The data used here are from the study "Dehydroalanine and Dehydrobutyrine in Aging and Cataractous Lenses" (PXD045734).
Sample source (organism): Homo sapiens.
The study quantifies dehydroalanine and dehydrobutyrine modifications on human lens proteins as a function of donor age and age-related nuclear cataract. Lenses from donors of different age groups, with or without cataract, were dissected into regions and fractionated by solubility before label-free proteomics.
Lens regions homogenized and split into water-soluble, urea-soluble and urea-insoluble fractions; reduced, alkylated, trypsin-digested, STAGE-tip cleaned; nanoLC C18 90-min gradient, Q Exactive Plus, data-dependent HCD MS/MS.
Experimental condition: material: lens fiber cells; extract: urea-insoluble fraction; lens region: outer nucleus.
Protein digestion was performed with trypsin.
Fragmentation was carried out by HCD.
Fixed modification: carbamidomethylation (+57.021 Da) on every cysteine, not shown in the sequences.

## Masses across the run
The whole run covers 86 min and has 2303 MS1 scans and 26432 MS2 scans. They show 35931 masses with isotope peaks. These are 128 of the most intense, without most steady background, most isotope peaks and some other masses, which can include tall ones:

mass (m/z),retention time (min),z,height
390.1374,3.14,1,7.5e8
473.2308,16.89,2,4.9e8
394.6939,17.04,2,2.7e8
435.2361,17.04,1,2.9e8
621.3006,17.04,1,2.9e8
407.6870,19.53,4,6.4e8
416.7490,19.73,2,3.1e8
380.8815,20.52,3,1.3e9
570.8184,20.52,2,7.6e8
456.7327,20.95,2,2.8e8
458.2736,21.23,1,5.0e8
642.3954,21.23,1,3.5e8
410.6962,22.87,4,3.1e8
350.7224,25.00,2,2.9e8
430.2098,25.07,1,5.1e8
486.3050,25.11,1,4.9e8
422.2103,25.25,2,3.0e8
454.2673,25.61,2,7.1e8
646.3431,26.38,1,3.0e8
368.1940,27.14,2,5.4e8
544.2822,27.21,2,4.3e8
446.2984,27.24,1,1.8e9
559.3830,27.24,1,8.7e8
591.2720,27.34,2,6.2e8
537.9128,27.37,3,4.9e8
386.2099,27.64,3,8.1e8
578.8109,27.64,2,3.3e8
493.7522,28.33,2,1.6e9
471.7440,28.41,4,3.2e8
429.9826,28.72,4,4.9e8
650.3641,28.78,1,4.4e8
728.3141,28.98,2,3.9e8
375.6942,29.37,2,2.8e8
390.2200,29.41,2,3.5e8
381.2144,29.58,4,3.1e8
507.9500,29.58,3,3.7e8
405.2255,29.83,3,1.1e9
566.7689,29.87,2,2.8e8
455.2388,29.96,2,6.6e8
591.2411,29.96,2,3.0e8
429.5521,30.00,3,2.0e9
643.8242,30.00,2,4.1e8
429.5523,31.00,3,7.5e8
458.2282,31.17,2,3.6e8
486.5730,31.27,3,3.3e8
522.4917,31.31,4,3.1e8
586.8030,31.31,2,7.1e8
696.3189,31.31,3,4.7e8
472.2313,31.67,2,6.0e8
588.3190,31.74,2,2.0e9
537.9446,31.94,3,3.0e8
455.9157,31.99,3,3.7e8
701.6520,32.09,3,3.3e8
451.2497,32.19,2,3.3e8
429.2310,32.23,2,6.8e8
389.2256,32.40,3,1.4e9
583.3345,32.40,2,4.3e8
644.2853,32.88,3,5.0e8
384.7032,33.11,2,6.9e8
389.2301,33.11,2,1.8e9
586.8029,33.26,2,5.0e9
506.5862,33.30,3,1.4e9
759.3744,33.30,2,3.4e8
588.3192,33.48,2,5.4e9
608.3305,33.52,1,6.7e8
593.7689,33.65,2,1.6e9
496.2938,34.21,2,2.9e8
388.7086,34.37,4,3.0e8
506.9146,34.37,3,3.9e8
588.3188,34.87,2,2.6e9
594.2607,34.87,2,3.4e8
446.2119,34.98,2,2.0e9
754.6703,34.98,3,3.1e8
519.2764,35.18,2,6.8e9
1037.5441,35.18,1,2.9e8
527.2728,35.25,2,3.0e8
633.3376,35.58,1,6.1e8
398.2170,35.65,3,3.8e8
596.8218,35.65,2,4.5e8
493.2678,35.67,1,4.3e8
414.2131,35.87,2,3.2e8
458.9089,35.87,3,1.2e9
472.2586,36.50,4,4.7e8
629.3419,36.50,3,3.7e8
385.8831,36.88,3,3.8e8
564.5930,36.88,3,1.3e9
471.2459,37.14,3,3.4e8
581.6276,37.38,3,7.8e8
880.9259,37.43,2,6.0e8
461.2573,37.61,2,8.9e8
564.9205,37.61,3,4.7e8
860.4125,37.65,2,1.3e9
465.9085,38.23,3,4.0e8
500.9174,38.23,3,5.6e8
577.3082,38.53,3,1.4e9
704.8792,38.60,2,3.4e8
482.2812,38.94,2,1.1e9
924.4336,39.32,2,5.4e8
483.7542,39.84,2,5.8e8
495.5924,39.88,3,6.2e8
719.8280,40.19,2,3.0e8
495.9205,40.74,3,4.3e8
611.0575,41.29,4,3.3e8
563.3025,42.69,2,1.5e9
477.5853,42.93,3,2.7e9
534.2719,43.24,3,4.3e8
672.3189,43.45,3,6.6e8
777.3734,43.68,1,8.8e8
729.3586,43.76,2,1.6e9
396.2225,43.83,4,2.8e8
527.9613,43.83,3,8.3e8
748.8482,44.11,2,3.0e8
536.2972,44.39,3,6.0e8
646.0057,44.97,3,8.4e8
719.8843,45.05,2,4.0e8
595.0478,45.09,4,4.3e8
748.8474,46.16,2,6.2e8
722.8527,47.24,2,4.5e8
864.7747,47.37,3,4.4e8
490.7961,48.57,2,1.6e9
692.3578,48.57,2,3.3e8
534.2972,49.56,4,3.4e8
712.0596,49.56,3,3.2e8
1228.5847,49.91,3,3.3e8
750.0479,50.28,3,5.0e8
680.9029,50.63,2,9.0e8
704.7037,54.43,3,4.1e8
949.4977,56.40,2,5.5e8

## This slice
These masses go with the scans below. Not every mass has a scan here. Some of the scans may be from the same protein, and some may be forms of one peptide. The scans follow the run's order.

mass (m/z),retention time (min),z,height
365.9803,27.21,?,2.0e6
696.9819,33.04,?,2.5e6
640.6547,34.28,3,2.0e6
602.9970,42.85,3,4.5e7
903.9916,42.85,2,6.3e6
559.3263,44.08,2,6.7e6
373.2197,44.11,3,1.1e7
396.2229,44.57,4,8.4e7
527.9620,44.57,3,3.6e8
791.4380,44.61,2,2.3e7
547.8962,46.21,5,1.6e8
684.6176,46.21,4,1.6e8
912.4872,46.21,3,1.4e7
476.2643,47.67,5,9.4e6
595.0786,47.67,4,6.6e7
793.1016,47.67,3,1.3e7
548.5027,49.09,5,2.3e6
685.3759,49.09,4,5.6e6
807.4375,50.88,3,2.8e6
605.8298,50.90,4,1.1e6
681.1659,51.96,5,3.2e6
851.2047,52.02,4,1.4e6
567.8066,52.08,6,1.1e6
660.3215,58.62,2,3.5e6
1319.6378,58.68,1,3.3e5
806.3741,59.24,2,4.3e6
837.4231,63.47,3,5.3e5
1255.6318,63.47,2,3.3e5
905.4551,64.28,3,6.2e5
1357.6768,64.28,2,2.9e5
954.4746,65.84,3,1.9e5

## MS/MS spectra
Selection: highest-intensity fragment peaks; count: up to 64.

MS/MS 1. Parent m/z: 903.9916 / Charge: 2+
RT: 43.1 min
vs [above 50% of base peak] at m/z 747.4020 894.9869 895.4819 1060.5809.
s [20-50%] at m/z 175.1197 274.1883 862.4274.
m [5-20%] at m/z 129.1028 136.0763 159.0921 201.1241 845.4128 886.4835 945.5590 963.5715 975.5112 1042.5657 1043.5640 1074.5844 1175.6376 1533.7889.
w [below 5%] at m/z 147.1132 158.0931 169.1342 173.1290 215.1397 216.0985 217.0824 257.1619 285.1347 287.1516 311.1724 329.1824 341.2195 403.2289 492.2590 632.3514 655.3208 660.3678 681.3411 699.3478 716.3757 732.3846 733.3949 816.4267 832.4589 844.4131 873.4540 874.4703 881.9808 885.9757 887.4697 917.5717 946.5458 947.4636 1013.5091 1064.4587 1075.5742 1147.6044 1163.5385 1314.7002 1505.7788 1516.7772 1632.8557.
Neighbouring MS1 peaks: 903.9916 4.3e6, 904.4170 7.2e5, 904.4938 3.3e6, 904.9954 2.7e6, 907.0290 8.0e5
Ion assignments:
158.09 y1-NH3
173.13 int(SL-CO)
175.12 y1
201.12 int(SL)
216.10 b2
217.08 int(SE)
257.16 y2-NH3
274.19 y2
311.17 b3-H2O
329.18 b3
403.23 y3
632.35 b5
660.37 y6
716.38 b6-NH3
733.39 b6
747.40 y7
832.46 b7
844.41 y8-H2O
845.41 y8-NH3
862.43 y8
894.99 precursor-H2O(2+)
895.48 precursor-NH3(2+)
945.56 b8
975.51 y9
1042.57 b9-H2O
1043.56 b9-NH3
1060.58 b9
1074.58 y10
1147.60 b10
1175.64 y11
1314.70 y12-NH3
1516.78 b14-NH3
1533.79 b14
1632.86 b15
Peptide candidates:
#1 QSLFRTVLDSGISEVR (firm)
From: Alpha-crystallin A chain (CRYAA, P02489)

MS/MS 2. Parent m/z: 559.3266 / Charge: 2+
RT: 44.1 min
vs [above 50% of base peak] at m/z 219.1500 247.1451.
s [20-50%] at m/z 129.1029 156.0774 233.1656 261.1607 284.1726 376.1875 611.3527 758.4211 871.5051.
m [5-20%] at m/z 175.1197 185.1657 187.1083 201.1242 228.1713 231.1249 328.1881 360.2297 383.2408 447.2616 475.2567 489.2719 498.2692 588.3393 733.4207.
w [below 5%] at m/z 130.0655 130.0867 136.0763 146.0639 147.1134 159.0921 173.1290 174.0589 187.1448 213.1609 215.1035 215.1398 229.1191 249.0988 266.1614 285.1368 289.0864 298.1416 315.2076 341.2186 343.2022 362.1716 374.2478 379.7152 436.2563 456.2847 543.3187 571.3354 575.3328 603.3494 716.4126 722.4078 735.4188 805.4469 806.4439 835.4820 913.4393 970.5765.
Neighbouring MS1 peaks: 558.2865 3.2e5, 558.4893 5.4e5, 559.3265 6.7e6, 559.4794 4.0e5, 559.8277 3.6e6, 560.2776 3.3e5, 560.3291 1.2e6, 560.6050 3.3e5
Ion assignments:
156.08 y1
185.17 int(VI-CO)
187.11 int(DV-CO)
201.12 int(LD-CO)
213.16 int(VI)
215.10 int(DV)
219.15 a2
228.17 int(VK)
229.12 int(LD)
233.17 int(IF-CO)
247.15 b2
261.16 int(IF)
266.16 y2-H2O
284.17 y2
328.19 int(LDV)
360.23 b3
374.25 int(IFL)
376.19 int(FLD)
379.72 y6(2+)
383.24 y3
436.26 y7(2+)
456.28 int(LDVK)
475.26 int(FLDV)
489.27 int(IFLD)
498.27 y4
611.35 y5
758.42 y6
871.51 y7
970.58 y8
Peptide candidates:
#1 FVIFLDVKH (firm)
From: Alpha-crystallin A chain (CRYAA, P02489)

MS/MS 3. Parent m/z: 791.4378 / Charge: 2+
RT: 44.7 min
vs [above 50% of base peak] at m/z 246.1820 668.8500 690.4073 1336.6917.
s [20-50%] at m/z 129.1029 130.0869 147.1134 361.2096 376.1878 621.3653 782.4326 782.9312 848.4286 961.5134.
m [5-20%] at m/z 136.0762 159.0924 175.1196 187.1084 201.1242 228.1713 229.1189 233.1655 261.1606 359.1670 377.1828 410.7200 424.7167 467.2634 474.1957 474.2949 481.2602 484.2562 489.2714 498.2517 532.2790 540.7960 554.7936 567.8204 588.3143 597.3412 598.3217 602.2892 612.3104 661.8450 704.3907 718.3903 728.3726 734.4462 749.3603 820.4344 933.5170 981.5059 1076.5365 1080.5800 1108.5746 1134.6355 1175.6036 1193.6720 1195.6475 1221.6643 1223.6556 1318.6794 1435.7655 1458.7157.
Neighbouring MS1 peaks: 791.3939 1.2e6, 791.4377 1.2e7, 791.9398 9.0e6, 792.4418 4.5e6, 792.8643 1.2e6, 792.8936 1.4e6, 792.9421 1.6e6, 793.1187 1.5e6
Ion assignments:
129.10 y1-H2O
130.09 y1-NH3
147.11 y1
201.12 int(LD-CO)
228.17 y2-H2O
229.12 int(LD)
233.17 int(IF-CO)
246.18 y2
261.16 int(IF)
359.17 b3
361.21 y3
376.19 int(FLD)
424.72 b7(2+)
474.20 b4
474.29 y4
481.26 b8(2+)
489.27 int(IFLD)
554.79 b9(2+)
602.29 b5
621.37 y5
668.85 b11(2+)
690.41 y11(2+)
718.39 b12(2+)
734.45 y6
749.36 b6
782.43 precursor-H2O(2+)
782.93 precursor-NH3(2+)
820.43 a7
848.43 b7
933.52 a8
961.51 b8
1080.58 a9
1108.57 b9
1193.67 a10
1221.66 b10
1318.68 b11-H2O
1336.69 b11
1435.77 b12
Peptide candidates:
#1 SDRDKFVIFLDVK (firm)
From: Alpha-crystallin A chain (CRYAA, P02489)

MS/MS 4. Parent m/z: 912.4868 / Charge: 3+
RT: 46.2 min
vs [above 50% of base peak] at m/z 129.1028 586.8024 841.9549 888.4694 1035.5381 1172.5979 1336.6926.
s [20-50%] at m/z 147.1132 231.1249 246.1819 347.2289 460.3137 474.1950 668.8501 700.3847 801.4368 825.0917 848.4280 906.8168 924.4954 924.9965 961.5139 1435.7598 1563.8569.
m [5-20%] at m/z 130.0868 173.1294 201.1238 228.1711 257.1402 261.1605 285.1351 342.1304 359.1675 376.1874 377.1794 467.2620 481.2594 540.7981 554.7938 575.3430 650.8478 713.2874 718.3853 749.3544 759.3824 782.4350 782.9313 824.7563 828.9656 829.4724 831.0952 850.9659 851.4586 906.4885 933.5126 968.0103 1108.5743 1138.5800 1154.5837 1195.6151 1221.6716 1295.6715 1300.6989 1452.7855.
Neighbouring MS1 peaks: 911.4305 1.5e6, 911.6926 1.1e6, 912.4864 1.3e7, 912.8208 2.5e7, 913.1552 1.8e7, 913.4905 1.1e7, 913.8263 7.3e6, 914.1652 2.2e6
Relative to scan 3, this peptide measures about 1153.58 Da heavier. The peaks in common include scan 3's b9(2+), b10, b11, b11(2+), b12, b12(2+), y1 and y2.
Ion assignments:
129.10 y1-H2O
130.09 y1-NH3
147.11 y1
173.13 int(TV-CO)
201.12 int(TV)
228.17 y2-H2O
246.18 y2
257.14 int(HF-CO)
261.16 int(IF)
285.14 int(HF)
342.13 int(PED)
347.23 y3
359.17 b3
376.19 int(FLD)
460.31 y4
474.20 b4
481.26 b8(2+)
554.79 b9(2+)
575.34 y5
586.80 y10(2+)
650.85 y11(2+)
668.85 b11(2+)
700.38 y12(2+)
718.39 b12(2+)
749.35 b6
782.44 b13(2+)
782.93 b13(2+) M+1
801.44 y7
841.95 b14-H2O(2+)
848.43 b7
850.97 b14(2+)
888.47 y8
906.49 precursor-H2O(3+)
906.82 precursor-NH3(3+)
924.50 b15(2+)
925.00 b15(2+) M+1
933.51 a8
961.51 b8
968.01 b16(2+)
1035.54 y9
1108.57 b9
1138.58 b19(2+)
1154.58 y10-H2O
1172.60 y10
1221.67 b10
1300.70 y11
1336.69 b11
1435.76 b12
1563.86 b13
Peptide candidates:
#1 SDRDKFVIFLDVKHFSPEDLTVK (firm)
From: Alpha-crystallin A chain (CRYAA, P02489)

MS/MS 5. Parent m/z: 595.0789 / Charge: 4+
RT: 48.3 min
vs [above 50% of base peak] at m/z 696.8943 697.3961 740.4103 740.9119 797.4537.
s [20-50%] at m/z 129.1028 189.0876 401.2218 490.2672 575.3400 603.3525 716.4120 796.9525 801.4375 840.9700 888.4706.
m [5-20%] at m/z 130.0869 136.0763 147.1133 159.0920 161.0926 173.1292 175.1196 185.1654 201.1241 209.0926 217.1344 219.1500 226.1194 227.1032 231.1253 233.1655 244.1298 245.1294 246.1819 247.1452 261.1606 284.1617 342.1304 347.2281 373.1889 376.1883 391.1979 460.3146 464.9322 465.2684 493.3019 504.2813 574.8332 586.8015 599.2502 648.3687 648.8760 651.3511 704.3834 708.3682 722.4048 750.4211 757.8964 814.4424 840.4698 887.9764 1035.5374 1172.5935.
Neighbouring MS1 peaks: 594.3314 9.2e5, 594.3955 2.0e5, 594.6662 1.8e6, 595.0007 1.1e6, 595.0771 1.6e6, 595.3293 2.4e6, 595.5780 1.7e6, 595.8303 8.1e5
Relative to scan 4, this peptide measures about 358.15 Da lighter. Shared peaks include scan 4's y3, y4, y5, y7, y8, y9, y10 and y10(2+). Moved by the same mass: scan 4's b6 to 391.20 (b3 here), b7 to 490.27 (b4 here), b8 to 603.35 (b5 here), b9 to 750.42 (b6 here).
Ion assignments:
129.10 y1-H2O
130.09 y1-NH3
147.11 y1
226.12 b2-H2O
227.10 b2-NH3
244.13 b2
246.18 y2
342.13 int(PED)
347.23 y3
373.19 b3-H2O
376.19 int(FLD)
391.20 b3
401.22 y7(2+)
460.31 y4
490.27 b4
575.34 y5
586.80 y10(2+)
603.35 b5
704.38 y6
750.42 b6
757.90 y13(2+)
801.44 y7
814.44 y14(2+)
887.98 y15(2+)
888.47 y8
1035.54 y9
1172.59 y10
Peptide candidates:
#1 DKFVIFLDVKHFSPEDLTVK (firm)
From: Alpha-crystallin A chain (CRYAA, P02489)

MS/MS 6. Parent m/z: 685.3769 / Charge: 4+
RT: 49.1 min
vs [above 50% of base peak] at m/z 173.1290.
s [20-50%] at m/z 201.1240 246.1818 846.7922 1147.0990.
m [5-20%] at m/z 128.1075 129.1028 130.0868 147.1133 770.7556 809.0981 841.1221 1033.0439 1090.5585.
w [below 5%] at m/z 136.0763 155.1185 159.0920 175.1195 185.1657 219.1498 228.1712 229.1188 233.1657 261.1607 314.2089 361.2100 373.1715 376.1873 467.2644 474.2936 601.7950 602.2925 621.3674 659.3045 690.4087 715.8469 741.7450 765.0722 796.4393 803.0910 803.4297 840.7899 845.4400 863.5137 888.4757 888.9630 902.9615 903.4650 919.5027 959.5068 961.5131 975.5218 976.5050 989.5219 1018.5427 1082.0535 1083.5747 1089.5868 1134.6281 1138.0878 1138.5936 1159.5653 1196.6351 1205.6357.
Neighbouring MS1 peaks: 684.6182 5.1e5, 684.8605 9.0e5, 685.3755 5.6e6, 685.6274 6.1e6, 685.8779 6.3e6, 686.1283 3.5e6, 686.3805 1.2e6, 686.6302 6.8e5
Relative to scan 3, the neutral mass is about 1156.62 Da heavier. Recurring here: scan 3's y1, y2, y3, y4, y5 and y11(2+).
Ion assignments:
129.10 y1-H2O
130.09 y1-NH3
147.11 y1
173.13 a2
201.12 b2
228.17 y2-H2O
229.12 int(LD)
233.17 int(IF-CO)
246.18 y2
261.16 int(IF)
314.21 b3
361.21 y3
373.17 int(LDSG)
376.19 int(FLD)
474.29 y4
621.37 y5
690.41 y11(2+)
741.75 y19(3+)
770.76 y20(3+)
809.10 y21(3+)
846.79 y22(3+)
1018.54 y17-NH3(2+)
Peptide candidates:
#1 TVLDSGISEVRSDRDKFVIFLDVK (good)
From: Alpha-crystallin A chain (CRYAA, P02489)

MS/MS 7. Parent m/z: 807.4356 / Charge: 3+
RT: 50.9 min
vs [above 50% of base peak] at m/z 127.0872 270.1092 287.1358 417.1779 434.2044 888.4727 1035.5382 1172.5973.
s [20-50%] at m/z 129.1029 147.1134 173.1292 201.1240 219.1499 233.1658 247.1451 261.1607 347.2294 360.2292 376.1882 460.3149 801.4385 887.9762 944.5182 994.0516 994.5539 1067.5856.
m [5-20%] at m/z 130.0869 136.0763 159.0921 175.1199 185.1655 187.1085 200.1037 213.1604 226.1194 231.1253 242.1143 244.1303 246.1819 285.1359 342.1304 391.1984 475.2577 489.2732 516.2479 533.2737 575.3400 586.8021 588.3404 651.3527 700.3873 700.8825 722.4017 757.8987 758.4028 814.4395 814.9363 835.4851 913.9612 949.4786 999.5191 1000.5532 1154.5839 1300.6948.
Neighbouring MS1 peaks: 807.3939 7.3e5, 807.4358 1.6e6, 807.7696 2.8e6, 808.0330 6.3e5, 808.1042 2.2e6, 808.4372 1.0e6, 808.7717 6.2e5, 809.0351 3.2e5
Compared with scan 5, the neutral mass is about 43.00 Da heavier. Shared peaks include that scan's y7, y8, y9, y10, y10(2+), y13(2+), y14(2+) and y15(2+). Moved by the same mass: scan 5's b2 to 287.14, b3 to 434.20, b4 to 533.27.
Ion assignments:
129.10 y1-H2O
130.09 y1-NH3
147.11 y1
173.13 int(TV-CO)
185.17 int(VI-CO)
201.12 int(TV)
213.16 int(VI)
219.15 int(FV-CO)
233.17 int(IF-CO)
246.18 y2
247.15 int(FV)
261.16 int(IF)
270.11 b2-NH3
285.14 int(HF)
287.14 b2
342.13 int(PED)
347.23 y3
360.23 int(FVI)
376.19 int(FLD)
417.18 b3-NH3
434.20 b3
460.31 y4
475.26 int(FLDV)
489.27 int(IFLD)
516.25 b4-NH3
533.27 b4
575.34 y5
586.80 y10(2+)
700.39 y12(2+)
700.88 y12(2+) M+1
757.90 y13(2+)
758.40 b12-NH3(2+)
801.44 y7
814.44 y14(2+)
814.94 y14(2+) M+1
887.98 y15(2+)
888.47 y8
944.52 y16(2+)
994.05 y17(2+)
994.55 y17(2+) M+1
1035.54 y9
1067.59 y18(2+)
1154.58 y10-H2O
1172.60 y10
1300.69 y11
Peptide candidates:
#1 DK[Carbamyl]FVIFLDVKHFSPEDLTVK (good)
From: Alpha-crystallin A chain (CRYAA, P02489)

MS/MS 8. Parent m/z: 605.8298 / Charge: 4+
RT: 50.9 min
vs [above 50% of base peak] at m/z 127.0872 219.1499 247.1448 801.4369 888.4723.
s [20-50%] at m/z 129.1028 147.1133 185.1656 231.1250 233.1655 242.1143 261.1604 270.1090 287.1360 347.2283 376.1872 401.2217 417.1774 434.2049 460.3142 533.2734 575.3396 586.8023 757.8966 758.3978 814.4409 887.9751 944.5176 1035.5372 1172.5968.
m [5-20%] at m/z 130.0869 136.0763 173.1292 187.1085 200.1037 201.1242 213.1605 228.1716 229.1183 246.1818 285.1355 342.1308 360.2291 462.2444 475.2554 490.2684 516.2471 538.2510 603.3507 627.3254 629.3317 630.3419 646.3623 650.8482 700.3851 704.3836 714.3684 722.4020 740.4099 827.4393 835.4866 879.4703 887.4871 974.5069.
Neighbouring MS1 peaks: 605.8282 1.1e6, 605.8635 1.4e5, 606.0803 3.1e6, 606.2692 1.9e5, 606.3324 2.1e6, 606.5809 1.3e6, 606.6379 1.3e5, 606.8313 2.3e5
Same neutral mass as scan 7, at another charge and at about the same time. Shared peaks include that scan's y9, y10, y10(2+), y12(2+), y13(2+), y14(2+), y15(2+) and y16(2+).
Ion assignments:
129.10 y1-H2O
130.09 y1-NH3
147.11 y1
173.13 int(TV-CO)
185.17 int(VI-CO)
201.12 int(TV)
213.16 int(VI)
219.15 int(FV-CO)
228.17 y2-H2O
229.12 int(LD)
233.17 int(IF-CO)
246.18 y2
247.14 int(FV)
261.16 int(IF)
270.11 b2-NH3
285.14 int(HF)
287.14 b2
342.13 int(PED)
347.23 y3
360.23 int(FVI)
376.19 int(FLD)
401.22 y7(2+)
417.18 b3-NH3
434.20 b3
460.31 y4
475.26 int(FLDV)
516.25 b4-NH3
533.27 b4
575.34 y5
586.80 y10(2+)
629.33 b5-NH3
646.36 b5
650.85 y11(2+)
700.39 y12(2+)
704.38 y6
757.90 y13(2+)
758.40 b12-NH3(2+)
801.44 y7
814.44 y14(2+)
887.98 y15(2+)
888.47 y8
944.52 y16(2+)
1035.54 y9
1172.60 y10
Peptide candidates:
#1 DK[Carbamyl]FVIFLDVKHFSPEDLTVK (tentative)
#2 [Carbamyl]-DKFVIFLDVKHFSPEDLTVK (speculative)
Positional isomers that this scan does not fully resolve.
From: Alpha-crystallin A chain (CRYAA, P02489)

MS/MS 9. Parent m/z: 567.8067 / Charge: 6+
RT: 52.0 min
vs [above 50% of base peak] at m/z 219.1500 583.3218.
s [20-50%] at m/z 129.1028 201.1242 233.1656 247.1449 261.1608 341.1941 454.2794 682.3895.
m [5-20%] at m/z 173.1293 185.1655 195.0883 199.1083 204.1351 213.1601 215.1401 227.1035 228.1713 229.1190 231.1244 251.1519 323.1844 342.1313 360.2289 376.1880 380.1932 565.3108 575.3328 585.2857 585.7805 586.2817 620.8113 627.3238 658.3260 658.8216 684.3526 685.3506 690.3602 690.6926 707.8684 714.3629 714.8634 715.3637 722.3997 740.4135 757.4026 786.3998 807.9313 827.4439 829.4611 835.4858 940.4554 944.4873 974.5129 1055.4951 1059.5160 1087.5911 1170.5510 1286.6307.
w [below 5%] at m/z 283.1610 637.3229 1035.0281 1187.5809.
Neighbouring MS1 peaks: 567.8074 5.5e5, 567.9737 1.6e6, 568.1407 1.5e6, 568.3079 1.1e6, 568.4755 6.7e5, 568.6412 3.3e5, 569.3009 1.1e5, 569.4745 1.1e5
Ion assignments:
129.10 y1-H2O
173.13 int(TV-CO)
185.17 int(VI-CO)
195.09 int(HG)
199.11 int(PE-CO)
201.12 int(TV)
204.14 y2
213.16 int(VI)
215.14 int(LT)
219.15 a2
227.10 int(PE)
228.17 int(VK)
229.12 int(LD)
233.17 int(IF-CO)
247.14 b2
251.15 int(IH)
261.16 int(IF)
283.16 y5-H2O(2+)
323.18 y3-H2O
341.19 y3
342.13 int(PED)
360.23 b3
376.19 int(FLD)
380.19 int(EIH)
454.28 y4
565.31 y5-H2O
583.32 y5
585.29 y10-H2O(2+)
585.78 y10-NH3(2+)
586.28 y10-NH3(2+) M+1
682.39 y6
690.36 y18(3+)
690.69 y18(3+) M+1
707.87 y12(2+)
757.40 y13(2+)
807.93 y14(2+)
829.46 y7
944.49 y8
1035.03 y18(2+)
1059.52 y9
1170.55 y10-NH3
1187.58 y10
1286.63 y11
Peptide candidates:
#1 FVIFLDVKHFSPEDLTVKVQDDFVEIHGK (firm)
From: Alpha-crystallin A chain (CRYAA, P02489)

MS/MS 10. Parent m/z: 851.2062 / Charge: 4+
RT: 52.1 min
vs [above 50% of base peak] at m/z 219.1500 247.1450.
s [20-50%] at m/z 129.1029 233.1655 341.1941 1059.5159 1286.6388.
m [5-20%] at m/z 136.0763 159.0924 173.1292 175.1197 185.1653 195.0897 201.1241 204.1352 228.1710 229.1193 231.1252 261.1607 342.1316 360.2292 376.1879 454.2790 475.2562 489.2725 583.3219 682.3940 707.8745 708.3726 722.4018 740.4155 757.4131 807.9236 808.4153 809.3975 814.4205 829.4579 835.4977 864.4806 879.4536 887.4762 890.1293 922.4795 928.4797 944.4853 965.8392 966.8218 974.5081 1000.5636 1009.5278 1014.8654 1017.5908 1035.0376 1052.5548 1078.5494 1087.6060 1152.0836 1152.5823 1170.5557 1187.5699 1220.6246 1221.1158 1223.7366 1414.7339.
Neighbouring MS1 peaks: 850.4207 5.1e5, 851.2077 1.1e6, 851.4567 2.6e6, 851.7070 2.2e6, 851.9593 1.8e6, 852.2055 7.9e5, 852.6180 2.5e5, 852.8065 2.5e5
Same neutral mass as scan 9, at another charge and at about the same time. Shared peaks include scan 9's y8, y9, y10, y11, y12(2+), y13(2+), y14(2+) and y18(2+).
Ion assignments:
129.10 y1-H2O
173.13 int(TV-CO)
195.09 int(HG)
201.12 int(TV)
204.14 y2
219.15 a2
228.17 int(VK)
229.12 int(LD)
233.17 int(IF-CO)
247.15 b2
261.16 int(IF)
341.19 y3
342.13 int(PED)
360.23 b3
376.19 int(FLD)
454.28 y4
475.26 int(FLDV)
489.27 int(IFLD)
583.32 y5
682.39 y6
707.87 y12(2+)
708.37 y12(2+) M+1
757.41 y13(2+)
807.92 y14(2+)
829.46 y7
864.48 y15(2+)
944.49 y8
965.84 y25(3+)
1014.87 y26(3+)
1035.04 y18(2+)
1052.55 y27(3+)
1059.52 y9
1078.55 y19(2+)
1152.08 y20(2+)
1152.58 y20(2+) M+1
1170.56 y10-NH3
1187.57 y10
1220.62 y21(2+)
1221.12 y21(2+) M+1
1286.64 y11
1414.73 y12
Peptide candidates:
#1 FVIFLDVKHFSPEDLTVKVQDDFVEIHGK (firm)
From: Alpha-crystallin A chain (CRYAA, P02489)

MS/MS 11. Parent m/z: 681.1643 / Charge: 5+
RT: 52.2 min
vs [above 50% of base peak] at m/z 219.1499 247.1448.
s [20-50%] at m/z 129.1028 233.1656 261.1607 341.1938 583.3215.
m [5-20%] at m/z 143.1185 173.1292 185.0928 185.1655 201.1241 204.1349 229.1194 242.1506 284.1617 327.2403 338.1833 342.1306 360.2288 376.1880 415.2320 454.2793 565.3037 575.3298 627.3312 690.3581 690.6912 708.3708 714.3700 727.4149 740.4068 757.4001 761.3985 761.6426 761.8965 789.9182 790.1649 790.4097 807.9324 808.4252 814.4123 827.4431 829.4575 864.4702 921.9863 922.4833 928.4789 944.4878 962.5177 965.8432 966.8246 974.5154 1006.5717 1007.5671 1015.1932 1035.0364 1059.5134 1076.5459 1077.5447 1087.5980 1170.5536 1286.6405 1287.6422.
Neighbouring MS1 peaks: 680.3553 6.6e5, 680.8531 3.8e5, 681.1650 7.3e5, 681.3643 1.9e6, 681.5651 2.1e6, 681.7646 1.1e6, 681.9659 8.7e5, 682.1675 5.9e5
The same neutral mass as scan 10, in a different charge state and at about the same time. The peaks in common include scan 10's y8, y9, y11, y13(2+), y14(2+), y15(2+), y18(2+) and y25(3+).
Ion assignments:
129.10 y1-H2O
173.13 int(TV-CO)
185.09 int(SP)
201.12 int(TV)
204.13 y2
219.15 a2
229.12 int(LD)
233.17 int(IF-CO)
247.14 b2
261.16 int(IF)
327.24 int(VKV)
341.19 y3
342.13 int(PED)
360.23 b3
376.19 int(FLD)
415.23 y7(2+)
454.28 y4
583.32 y5
690.36 y18(3+)
690.69 y18(3+) M+1
757.40 y13(2+)
807.93 y14(2+)
829.46 y7
864.47 y15(2+)
921.99 y16(2+)
922.48 y16(2+) M+1
944.49 y8
965.84 y25(3+)
1035.04 y18(2+)
1059.51 y9
1170.55 y10-NH3
1286.64 y11
1287.64 y11 M+1
Peptide candidates:
#1 FVIFLDVKHFSPEDLTVKVQDDFVEIHGK (firm)
From: Alpha-crystallin A chain (CRYAA, P02489)

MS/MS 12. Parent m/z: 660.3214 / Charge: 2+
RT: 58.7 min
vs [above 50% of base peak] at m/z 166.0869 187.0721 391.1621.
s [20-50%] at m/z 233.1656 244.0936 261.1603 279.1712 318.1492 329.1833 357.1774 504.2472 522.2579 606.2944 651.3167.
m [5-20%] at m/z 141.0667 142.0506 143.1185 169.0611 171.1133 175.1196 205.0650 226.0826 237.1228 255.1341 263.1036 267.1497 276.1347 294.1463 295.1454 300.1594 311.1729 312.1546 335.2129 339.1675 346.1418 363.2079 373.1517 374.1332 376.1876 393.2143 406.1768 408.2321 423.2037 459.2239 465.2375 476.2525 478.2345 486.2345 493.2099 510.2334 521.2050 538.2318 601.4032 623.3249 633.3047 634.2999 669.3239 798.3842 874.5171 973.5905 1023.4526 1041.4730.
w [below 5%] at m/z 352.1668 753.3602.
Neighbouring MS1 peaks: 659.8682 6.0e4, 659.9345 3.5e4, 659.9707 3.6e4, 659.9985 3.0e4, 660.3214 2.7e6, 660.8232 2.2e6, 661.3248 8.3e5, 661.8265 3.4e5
Ion assignments:
166.09 y1
226.08 int(GEG-H2O)
233.17 a2
244.09 int(GEG)
261.16 b2
279.17 y2
352.17 int(FFG)
357.18 int(GEGL)
376.19 b3
391.16 int(FDQ)
423.20 int(QFF)
465.24 y4
476.25 a4
486.23 b4-H2O
504.25 b4
522.26 y5
538.23 int(FDQF)
623.32 a5
633.30 b5-H2O
651.32 b5
669.32 y6
798.38 b6
1023.45 b9-H2O
1041.47 b9
Peptide candidates:
#1 LFDQFFGEGLF (firm)
From: Alpha-crystallin A chain (CRYAA, P02489)

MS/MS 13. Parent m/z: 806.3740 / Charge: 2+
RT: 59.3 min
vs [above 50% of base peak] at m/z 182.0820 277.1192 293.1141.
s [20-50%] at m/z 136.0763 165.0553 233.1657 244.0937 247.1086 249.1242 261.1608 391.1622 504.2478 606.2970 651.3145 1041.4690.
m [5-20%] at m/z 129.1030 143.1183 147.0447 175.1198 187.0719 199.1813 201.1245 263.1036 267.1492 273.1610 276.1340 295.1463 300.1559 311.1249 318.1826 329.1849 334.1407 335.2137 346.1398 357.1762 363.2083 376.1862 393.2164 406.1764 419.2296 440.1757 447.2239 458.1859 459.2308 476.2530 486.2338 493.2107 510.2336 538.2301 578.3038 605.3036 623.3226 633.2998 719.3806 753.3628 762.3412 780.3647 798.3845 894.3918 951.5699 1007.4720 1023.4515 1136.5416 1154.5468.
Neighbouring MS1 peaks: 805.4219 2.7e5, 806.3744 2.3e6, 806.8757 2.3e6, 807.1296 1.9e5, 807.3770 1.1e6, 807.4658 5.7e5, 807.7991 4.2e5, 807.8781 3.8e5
Against scan 12, the neutral mass is about 292.11 Da heavier. The peaks in common include scan 12's b2, b3, b4, b5, b6 and b9. Shifted by that mass: scan 12's y1 to 458.19 (y3 here).
Ion assignments:
136.08 imm Y
182.08 y1
187.07 int(GE)
233.17 a2
244.09 int(DQ)
249.12 int(FE-CO)
261.16 b2
263.10 int(FD)
267.15 int(FF-CO)
276.13 int(QF)
277.12 int(FE)
293.11 y2-H2O
295.15 int(FF)
300.16 int(EGL)
311.12 y2
318.18 int(GLF)
334.14 int(FGE)
357.18 int(GEGL)
376.19 b3
391.16 int(FDQ)
440.18 y3-H2O
447.22 int(EGLF)
458.19 y3
476.25 a4
486.23 b4-H2O
504.25 b4
538.23 int(FDQF)
623.32 a5
633.30 b5-H2O
651.31 b5
780.36 b6-H2O
798.38 b6
1023.45 b9-H2O
1041.47 b9
1136.54 b10-H2O
1154.55 b10
Peptide candidates:
#1 LFDQFFGEGLFEY (firm)
From: Alpha-crystallin A chain (CRYAA, P02489)

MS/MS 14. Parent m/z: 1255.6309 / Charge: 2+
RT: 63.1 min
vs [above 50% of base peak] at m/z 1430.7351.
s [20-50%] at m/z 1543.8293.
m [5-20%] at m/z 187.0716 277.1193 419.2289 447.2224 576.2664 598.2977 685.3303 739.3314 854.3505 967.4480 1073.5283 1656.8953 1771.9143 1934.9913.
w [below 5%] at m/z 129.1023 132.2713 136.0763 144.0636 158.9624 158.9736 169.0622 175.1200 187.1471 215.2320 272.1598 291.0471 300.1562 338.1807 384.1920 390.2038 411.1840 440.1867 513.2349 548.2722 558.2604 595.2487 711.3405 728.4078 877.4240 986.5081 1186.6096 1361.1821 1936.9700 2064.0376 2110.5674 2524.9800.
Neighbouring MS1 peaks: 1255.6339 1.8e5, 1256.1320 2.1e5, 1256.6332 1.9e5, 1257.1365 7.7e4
Ion assignments:
136.08 imm Y
169.06 b2-H2O
175.12 y1
187.07 b2
272.16 a3
277.12 int(FE)
300.16 b3
338.18 y2
390.20 int(LFE)
419.23 a4
447.22 b4
548.27 a5
558.26 b5-H2O
576.27 b5
598.30 y4
685.33 y5
711.34 a6
739.33 b6
854.35 b7
967.45 b8
1073.53 y9
1186.61 y10
1430.74 y12
1543.83 y13
1656.90 y14
1771.91 y15
1934.99 y16
2064.04 y17
Peptide candidates:
#1 EGLFEYDLLPFLSSTISPYYR (firm)
From: Alpha-crystallin A chain (CRYAA, P02489)

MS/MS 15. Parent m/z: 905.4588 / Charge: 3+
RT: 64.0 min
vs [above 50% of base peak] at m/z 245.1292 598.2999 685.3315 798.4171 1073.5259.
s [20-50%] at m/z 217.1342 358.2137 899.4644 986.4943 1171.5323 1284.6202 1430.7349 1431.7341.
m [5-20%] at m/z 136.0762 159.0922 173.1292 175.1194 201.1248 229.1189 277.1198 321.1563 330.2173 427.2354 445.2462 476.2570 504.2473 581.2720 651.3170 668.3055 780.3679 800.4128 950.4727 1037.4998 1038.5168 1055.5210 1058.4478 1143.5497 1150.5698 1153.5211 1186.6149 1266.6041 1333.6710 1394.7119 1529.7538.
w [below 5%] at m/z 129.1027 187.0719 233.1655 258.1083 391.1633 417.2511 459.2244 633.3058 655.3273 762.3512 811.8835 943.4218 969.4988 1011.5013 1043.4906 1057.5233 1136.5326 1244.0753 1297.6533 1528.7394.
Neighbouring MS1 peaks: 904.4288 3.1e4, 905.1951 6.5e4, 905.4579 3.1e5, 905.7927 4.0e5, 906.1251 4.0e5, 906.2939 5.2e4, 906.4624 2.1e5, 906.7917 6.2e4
Against scan 14, the neutral mass is about 204.11 Da heavier. The peaks in common include scan 14's y1, y4, y5, y9, y10 and y12. Shifted by that mass: scan 14's b4 to 651.32 (b6 here), b6 to 943.42 (b8 here), b7 to 1058.45 (b9 here), b8 to 1171.53 (b10 here).
Ion assignments:
136.08 imm Y
173.13 int(LS-CO)
175.12 y1
187.07 int(GE)
201.12 int(LS)
217.13 int(PF-CO)
229.12 int(DL)
245.13 int(PF)
277.12 int(FE)
321.16 y2-NH3
358.21 int(LPF)
391.16 b4
445.25 int(PFLS)
504.25 b5
581.27 y4-NH3
598.30 y4
633.31 b6-H2O
651.32 b6
668.31 y5-NH3
685.33 y5
762.35 b7-H2O
798.42 y6
899.46 y7
943.42 b8
986.49 y8
1055.52 y9-H2O
1058.45 b9
1073.53 y9
1153.52 b10-H2O
1171.53 b10
1186.61 y10
1266.60 b11-H2O
1284.62 b11
1333.67 y11
1430.73 y12
1431.73 y12 M+1
1528.74 b13
Peptide candidates:
#1 FGEGLFEYDLLPFLSSTISPYYR (firm)
From: Alpha-crystallin A chain (CRYAA, P02489)

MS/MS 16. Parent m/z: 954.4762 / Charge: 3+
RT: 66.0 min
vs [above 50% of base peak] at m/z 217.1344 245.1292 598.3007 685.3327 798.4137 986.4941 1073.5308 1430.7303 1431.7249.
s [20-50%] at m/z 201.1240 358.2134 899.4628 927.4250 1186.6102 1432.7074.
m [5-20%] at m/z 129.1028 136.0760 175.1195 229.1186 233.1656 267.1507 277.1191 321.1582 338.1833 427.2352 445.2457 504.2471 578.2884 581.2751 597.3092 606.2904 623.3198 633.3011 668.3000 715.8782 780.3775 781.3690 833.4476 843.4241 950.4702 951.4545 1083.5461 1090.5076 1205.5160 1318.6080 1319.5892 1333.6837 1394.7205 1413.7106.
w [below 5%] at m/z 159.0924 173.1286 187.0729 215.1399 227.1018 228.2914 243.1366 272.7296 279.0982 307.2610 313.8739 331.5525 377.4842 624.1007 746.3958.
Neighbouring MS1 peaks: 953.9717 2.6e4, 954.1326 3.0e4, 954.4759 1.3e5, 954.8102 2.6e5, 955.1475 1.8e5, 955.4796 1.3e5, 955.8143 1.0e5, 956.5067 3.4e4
Against scan 15, the neutral mass is about 147.05 Da heavier. The peaks in common include scan 15's y5, y6, y7, y8, y9, y10, y11 and y12. Shifted by that mass: that scan's b9 to 1205.52 (b10 here), b10 to 1318.61 (b11 here).
Ion assignments:
136.08 imm Y
173.13 int(LS-CO)
175.12 y1
187.07 int(GE)
201.12 int(LS)
215.14 int(TI)
217.13 int(PF-CO)
229.12 int(DL)
245.13 int(PF)
267.15 a2
277.12 int(FE)
279.10 int(YD)
321.16 y2-NH3
338.18 y2
358.21 int(LPF)
445.25 int(PFLS)
581.28 y4-NH3
598.30 y4
633.30 b6-H2O
668.30 y5-NH3
685.33 y5
715.88 y12(2+)
780.38 b7-H2O
798.41 y6
899.46 y7
927.43 b8
986.49 y8
1073.53 y9
1090.51 b9
1186.61 y10
1205.52 b10
1318.61 b11
1333.68 y11
1413.71 y12-NH3
1430.73 y12
1431.72 y12 M+1
Peptide candidates:
#1 FFGEGLFEYDLLPFLSSTISPYYR (firm)
From: Alpha-crystallin A chain (CRYAA, P02489)

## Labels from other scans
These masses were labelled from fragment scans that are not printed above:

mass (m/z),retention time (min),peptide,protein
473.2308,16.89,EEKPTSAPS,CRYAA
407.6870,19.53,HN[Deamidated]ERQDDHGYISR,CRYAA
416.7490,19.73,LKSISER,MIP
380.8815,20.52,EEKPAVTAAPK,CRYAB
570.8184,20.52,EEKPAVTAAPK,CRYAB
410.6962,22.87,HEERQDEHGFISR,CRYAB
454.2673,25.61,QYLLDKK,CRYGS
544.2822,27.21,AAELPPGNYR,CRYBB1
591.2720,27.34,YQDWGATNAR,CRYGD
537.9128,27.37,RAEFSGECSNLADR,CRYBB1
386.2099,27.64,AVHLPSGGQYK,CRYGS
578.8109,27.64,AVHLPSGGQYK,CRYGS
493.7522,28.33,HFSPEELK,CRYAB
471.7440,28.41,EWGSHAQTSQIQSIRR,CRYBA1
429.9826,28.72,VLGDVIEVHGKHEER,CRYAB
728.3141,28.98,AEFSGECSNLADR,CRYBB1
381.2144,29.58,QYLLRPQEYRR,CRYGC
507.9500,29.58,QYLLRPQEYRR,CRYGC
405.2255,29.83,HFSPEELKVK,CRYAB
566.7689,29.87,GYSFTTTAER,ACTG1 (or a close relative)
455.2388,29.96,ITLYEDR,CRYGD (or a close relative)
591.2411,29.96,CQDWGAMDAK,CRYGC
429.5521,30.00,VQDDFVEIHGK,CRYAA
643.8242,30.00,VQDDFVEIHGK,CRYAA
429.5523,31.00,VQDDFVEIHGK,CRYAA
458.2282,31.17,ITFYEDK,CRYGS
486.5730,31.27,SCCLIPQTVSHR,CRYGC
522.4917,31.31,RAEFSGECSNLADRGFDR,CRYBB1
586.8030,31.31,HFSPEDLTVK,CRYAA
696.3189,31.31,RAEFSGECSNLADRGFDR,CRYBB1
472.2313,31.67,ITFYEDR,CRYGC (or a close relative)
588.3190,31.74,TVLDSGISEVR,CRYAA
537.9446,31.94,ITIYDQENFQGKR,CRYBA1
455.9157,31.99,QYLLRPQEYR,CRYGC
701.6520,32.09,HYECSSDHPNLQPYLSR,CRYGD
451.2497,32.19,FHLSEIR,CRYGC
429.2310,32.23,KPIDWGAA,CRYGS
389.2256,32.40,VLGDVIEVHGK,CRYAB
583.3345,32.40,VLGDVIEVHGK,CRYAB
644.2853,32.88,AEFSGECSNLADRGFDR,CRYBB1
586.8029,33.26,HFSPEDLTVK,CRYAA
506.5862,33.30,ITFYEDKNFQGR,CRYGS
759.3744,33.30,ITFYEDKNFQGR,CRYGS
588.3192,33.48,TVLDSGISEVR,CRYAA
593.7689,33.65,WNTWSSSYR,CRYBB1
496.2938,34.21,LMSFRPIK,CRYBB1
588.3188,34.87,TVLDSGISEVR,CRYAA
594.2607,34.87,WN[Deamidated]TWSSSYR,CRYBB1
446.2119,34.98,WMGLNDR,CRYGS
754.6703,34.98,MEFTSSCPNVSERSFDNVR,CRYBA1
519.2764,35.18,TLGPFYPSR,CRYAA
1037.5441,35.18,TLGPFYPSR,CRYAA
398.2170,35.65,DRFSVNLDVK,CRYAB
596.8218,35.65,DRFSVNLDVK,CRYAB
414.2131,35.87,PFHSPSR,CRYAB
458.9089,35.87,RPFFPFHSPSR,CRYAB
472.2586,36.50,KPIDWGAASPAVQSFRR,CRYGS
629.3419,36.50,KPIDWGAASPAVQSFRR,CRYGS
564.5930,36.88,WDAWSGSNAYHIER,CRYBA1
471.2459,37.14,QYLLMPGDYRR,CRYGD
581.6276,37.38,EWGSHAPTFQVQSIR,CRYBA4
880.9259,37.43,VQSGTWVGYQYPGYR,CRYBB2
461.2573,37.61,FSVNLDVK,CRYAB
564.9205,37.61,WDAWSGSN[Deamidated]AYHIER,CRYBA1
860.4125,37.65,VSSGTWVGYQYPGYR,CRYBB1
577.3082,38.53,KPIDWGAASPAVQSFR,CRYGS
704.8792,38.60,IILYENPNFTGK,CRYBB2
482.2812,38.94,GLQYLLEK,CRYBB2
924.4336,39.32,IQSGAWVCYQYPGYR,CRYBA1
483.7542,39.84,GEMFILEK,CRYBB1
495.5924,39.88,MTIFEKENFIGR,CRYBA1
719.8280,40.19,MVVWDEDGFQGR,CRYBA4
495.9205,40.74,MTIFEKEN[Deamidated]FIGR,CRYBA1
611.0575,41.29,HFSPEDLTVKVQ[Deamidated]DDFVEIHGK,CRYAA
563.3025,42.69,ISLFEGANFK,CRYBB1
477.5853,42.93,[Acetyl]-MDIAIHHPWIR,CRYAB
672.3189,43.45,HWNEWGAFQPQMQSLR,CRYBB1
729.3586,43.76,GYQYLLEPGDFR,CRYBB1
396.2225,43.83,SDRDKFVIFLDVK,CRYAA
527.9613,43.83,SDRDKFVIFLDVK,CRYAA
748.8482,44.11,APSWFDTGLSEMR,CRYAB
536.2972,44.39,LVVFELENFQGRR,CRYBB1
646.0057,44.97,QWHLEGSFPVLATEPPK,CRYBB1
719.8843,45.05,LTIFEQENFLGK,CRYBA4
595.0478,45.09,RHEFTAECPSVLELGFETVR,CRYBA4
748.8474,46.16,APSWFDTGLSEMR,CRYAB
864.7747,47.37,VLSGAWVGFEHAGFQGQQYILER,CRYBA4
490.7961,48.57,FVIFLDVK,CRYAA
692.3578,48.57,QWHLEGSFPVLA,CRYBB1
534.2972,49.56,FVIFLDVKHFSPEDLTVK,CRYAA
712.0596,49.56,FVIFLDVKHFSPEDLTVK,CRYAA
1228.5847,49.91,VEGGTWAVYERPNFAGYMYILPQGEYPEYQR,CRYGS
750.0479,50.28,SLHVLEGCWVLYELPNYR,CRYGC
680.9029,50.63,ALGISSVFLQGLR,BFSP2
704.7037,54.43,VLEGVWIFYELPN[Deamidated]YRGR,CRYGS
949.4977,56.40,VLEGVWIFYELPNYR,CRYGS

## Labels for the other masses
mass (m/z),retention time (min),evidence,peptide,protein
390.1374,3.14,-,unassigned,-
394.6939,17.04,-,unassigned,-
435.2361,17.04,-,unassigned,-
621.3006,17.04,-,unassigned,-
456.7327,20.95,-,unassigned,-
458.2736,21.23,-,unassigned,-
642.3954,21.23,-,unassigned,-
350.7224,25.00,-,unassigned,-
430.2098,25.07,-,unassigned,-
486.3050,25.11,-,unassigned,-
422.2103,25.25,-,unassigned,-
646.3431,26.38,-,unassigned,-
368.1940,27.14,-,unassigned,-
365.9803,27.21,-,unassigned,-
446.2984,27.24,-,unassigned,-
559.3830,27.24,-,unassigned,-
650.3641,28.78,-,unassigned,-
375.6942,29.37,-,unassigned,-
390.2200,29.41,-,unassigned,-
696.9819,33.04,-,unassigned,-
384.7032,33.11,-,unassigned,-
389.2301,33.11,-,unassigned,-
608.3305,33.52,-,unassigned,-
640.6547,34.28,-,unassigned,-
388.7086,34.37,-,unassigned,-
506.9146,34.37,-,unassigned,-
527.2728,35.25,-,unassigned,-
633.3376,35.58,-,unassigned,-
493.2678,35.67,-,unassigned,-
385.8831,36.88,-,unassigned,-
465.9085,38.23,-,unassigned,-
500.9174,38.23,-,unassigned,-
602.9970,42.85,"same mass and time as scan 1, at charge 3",QSLFRTVLDSGISEVR,CRYAA
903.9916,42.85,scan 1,QSLFRTVLDSGISEVR,CRYAA
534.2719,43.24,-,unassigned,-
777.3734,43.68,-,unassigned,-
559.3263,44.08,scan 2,FVIFLDVKH,CRYAA
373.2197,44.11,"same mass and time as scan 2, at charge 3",FVIFLDVKH,CRYAA
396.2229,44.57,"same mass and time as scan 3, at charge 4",SDRDKFVIFLDVK,CRYAA
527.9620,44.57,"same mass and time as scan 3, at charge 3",SDRDKFVIFLDVK,CRYAA
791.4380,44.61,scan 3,SDRDKFVIFLDVK,CRYAA
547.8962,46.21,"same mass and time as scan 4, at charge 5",SDRDKFVIFLDVKHFSPEDLTVK,CRYAA
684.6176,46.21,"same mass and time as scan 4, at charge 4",SDRDKFVIFLDVKHFSPEDLTVK,CRYAA
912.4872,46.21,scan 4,SDRDKFVIFLDVKHFSPEDLTVK,CRYAA
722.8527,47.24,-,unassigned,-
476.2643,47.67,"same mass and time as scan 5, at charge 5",DKFVIFLDVKHFSPEDLTVK,CRYAA
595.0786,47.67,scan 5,DKFVIFLDVKHFSPEDLTVK,CRYAA
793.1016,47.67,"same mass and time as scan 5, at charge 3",DKFVIFLDVKHFSPEDLTVK,CRYAA
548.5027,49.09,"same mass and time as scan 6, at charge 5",TVLDSGISEVRSDRDKFVIFLDVK,CRYAA
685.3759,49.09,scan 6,TVLDSGISEVRSDRDKFVIFLDVK,CRYAA
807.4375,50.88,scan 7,DK[Carbamyl]FVIFLDVKHFSPEDLTVK,CRYAA
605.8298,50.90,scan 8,DK[Carbamyl]FVIFLDVKHFSPEDLTVK (site uncertain),CRYAA
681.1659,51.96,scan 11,FVIFLDVKHFSPEDLTVKVQDDFVEIHGK,CRYAA
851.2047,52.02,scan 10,FVIFLDVKHFSPEDLTVKVQDDFVEIHGK,CRYAA
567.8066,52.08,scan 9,FVIFLDVKHFSPEDLTVKVQDDFVEIHGK,CRYAA
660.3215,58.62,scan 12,LFDQFFGEGLF,CRYAA
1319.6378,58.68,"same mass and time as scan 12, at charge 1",LFDQFFGEGLF,CRYAA
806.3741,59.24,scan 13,LFDQFFGEGLFEY,CRYAA
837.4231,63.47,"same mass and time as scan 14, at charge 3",EGLFEYDLLPFLSSTISPYYR,CRYAA
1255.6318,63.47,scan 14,EGLFEYDLLPFLSSTISPYYR,CRYAA
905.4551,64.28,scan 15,FGEGLFEYDLLPFLSSTISPYYR,CRYAA
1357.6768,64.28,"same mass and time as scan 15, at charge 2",FGEGLFEYDLLPFLSSTISPYYR,CRYAA
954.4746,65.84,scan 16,FFGEGLFEYDLLPFLSSTISPYYR,CRYAA

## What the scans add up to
- Scans 1, 2, 3, 4, 5, 6, 7, 8, 9, 10, 11, 12, 13, 14, 15 and 16: 12 peptides of Alpha-crystallin A chain (CRYAA, P02489). These scans cover residues 22-99 of its 173 residues.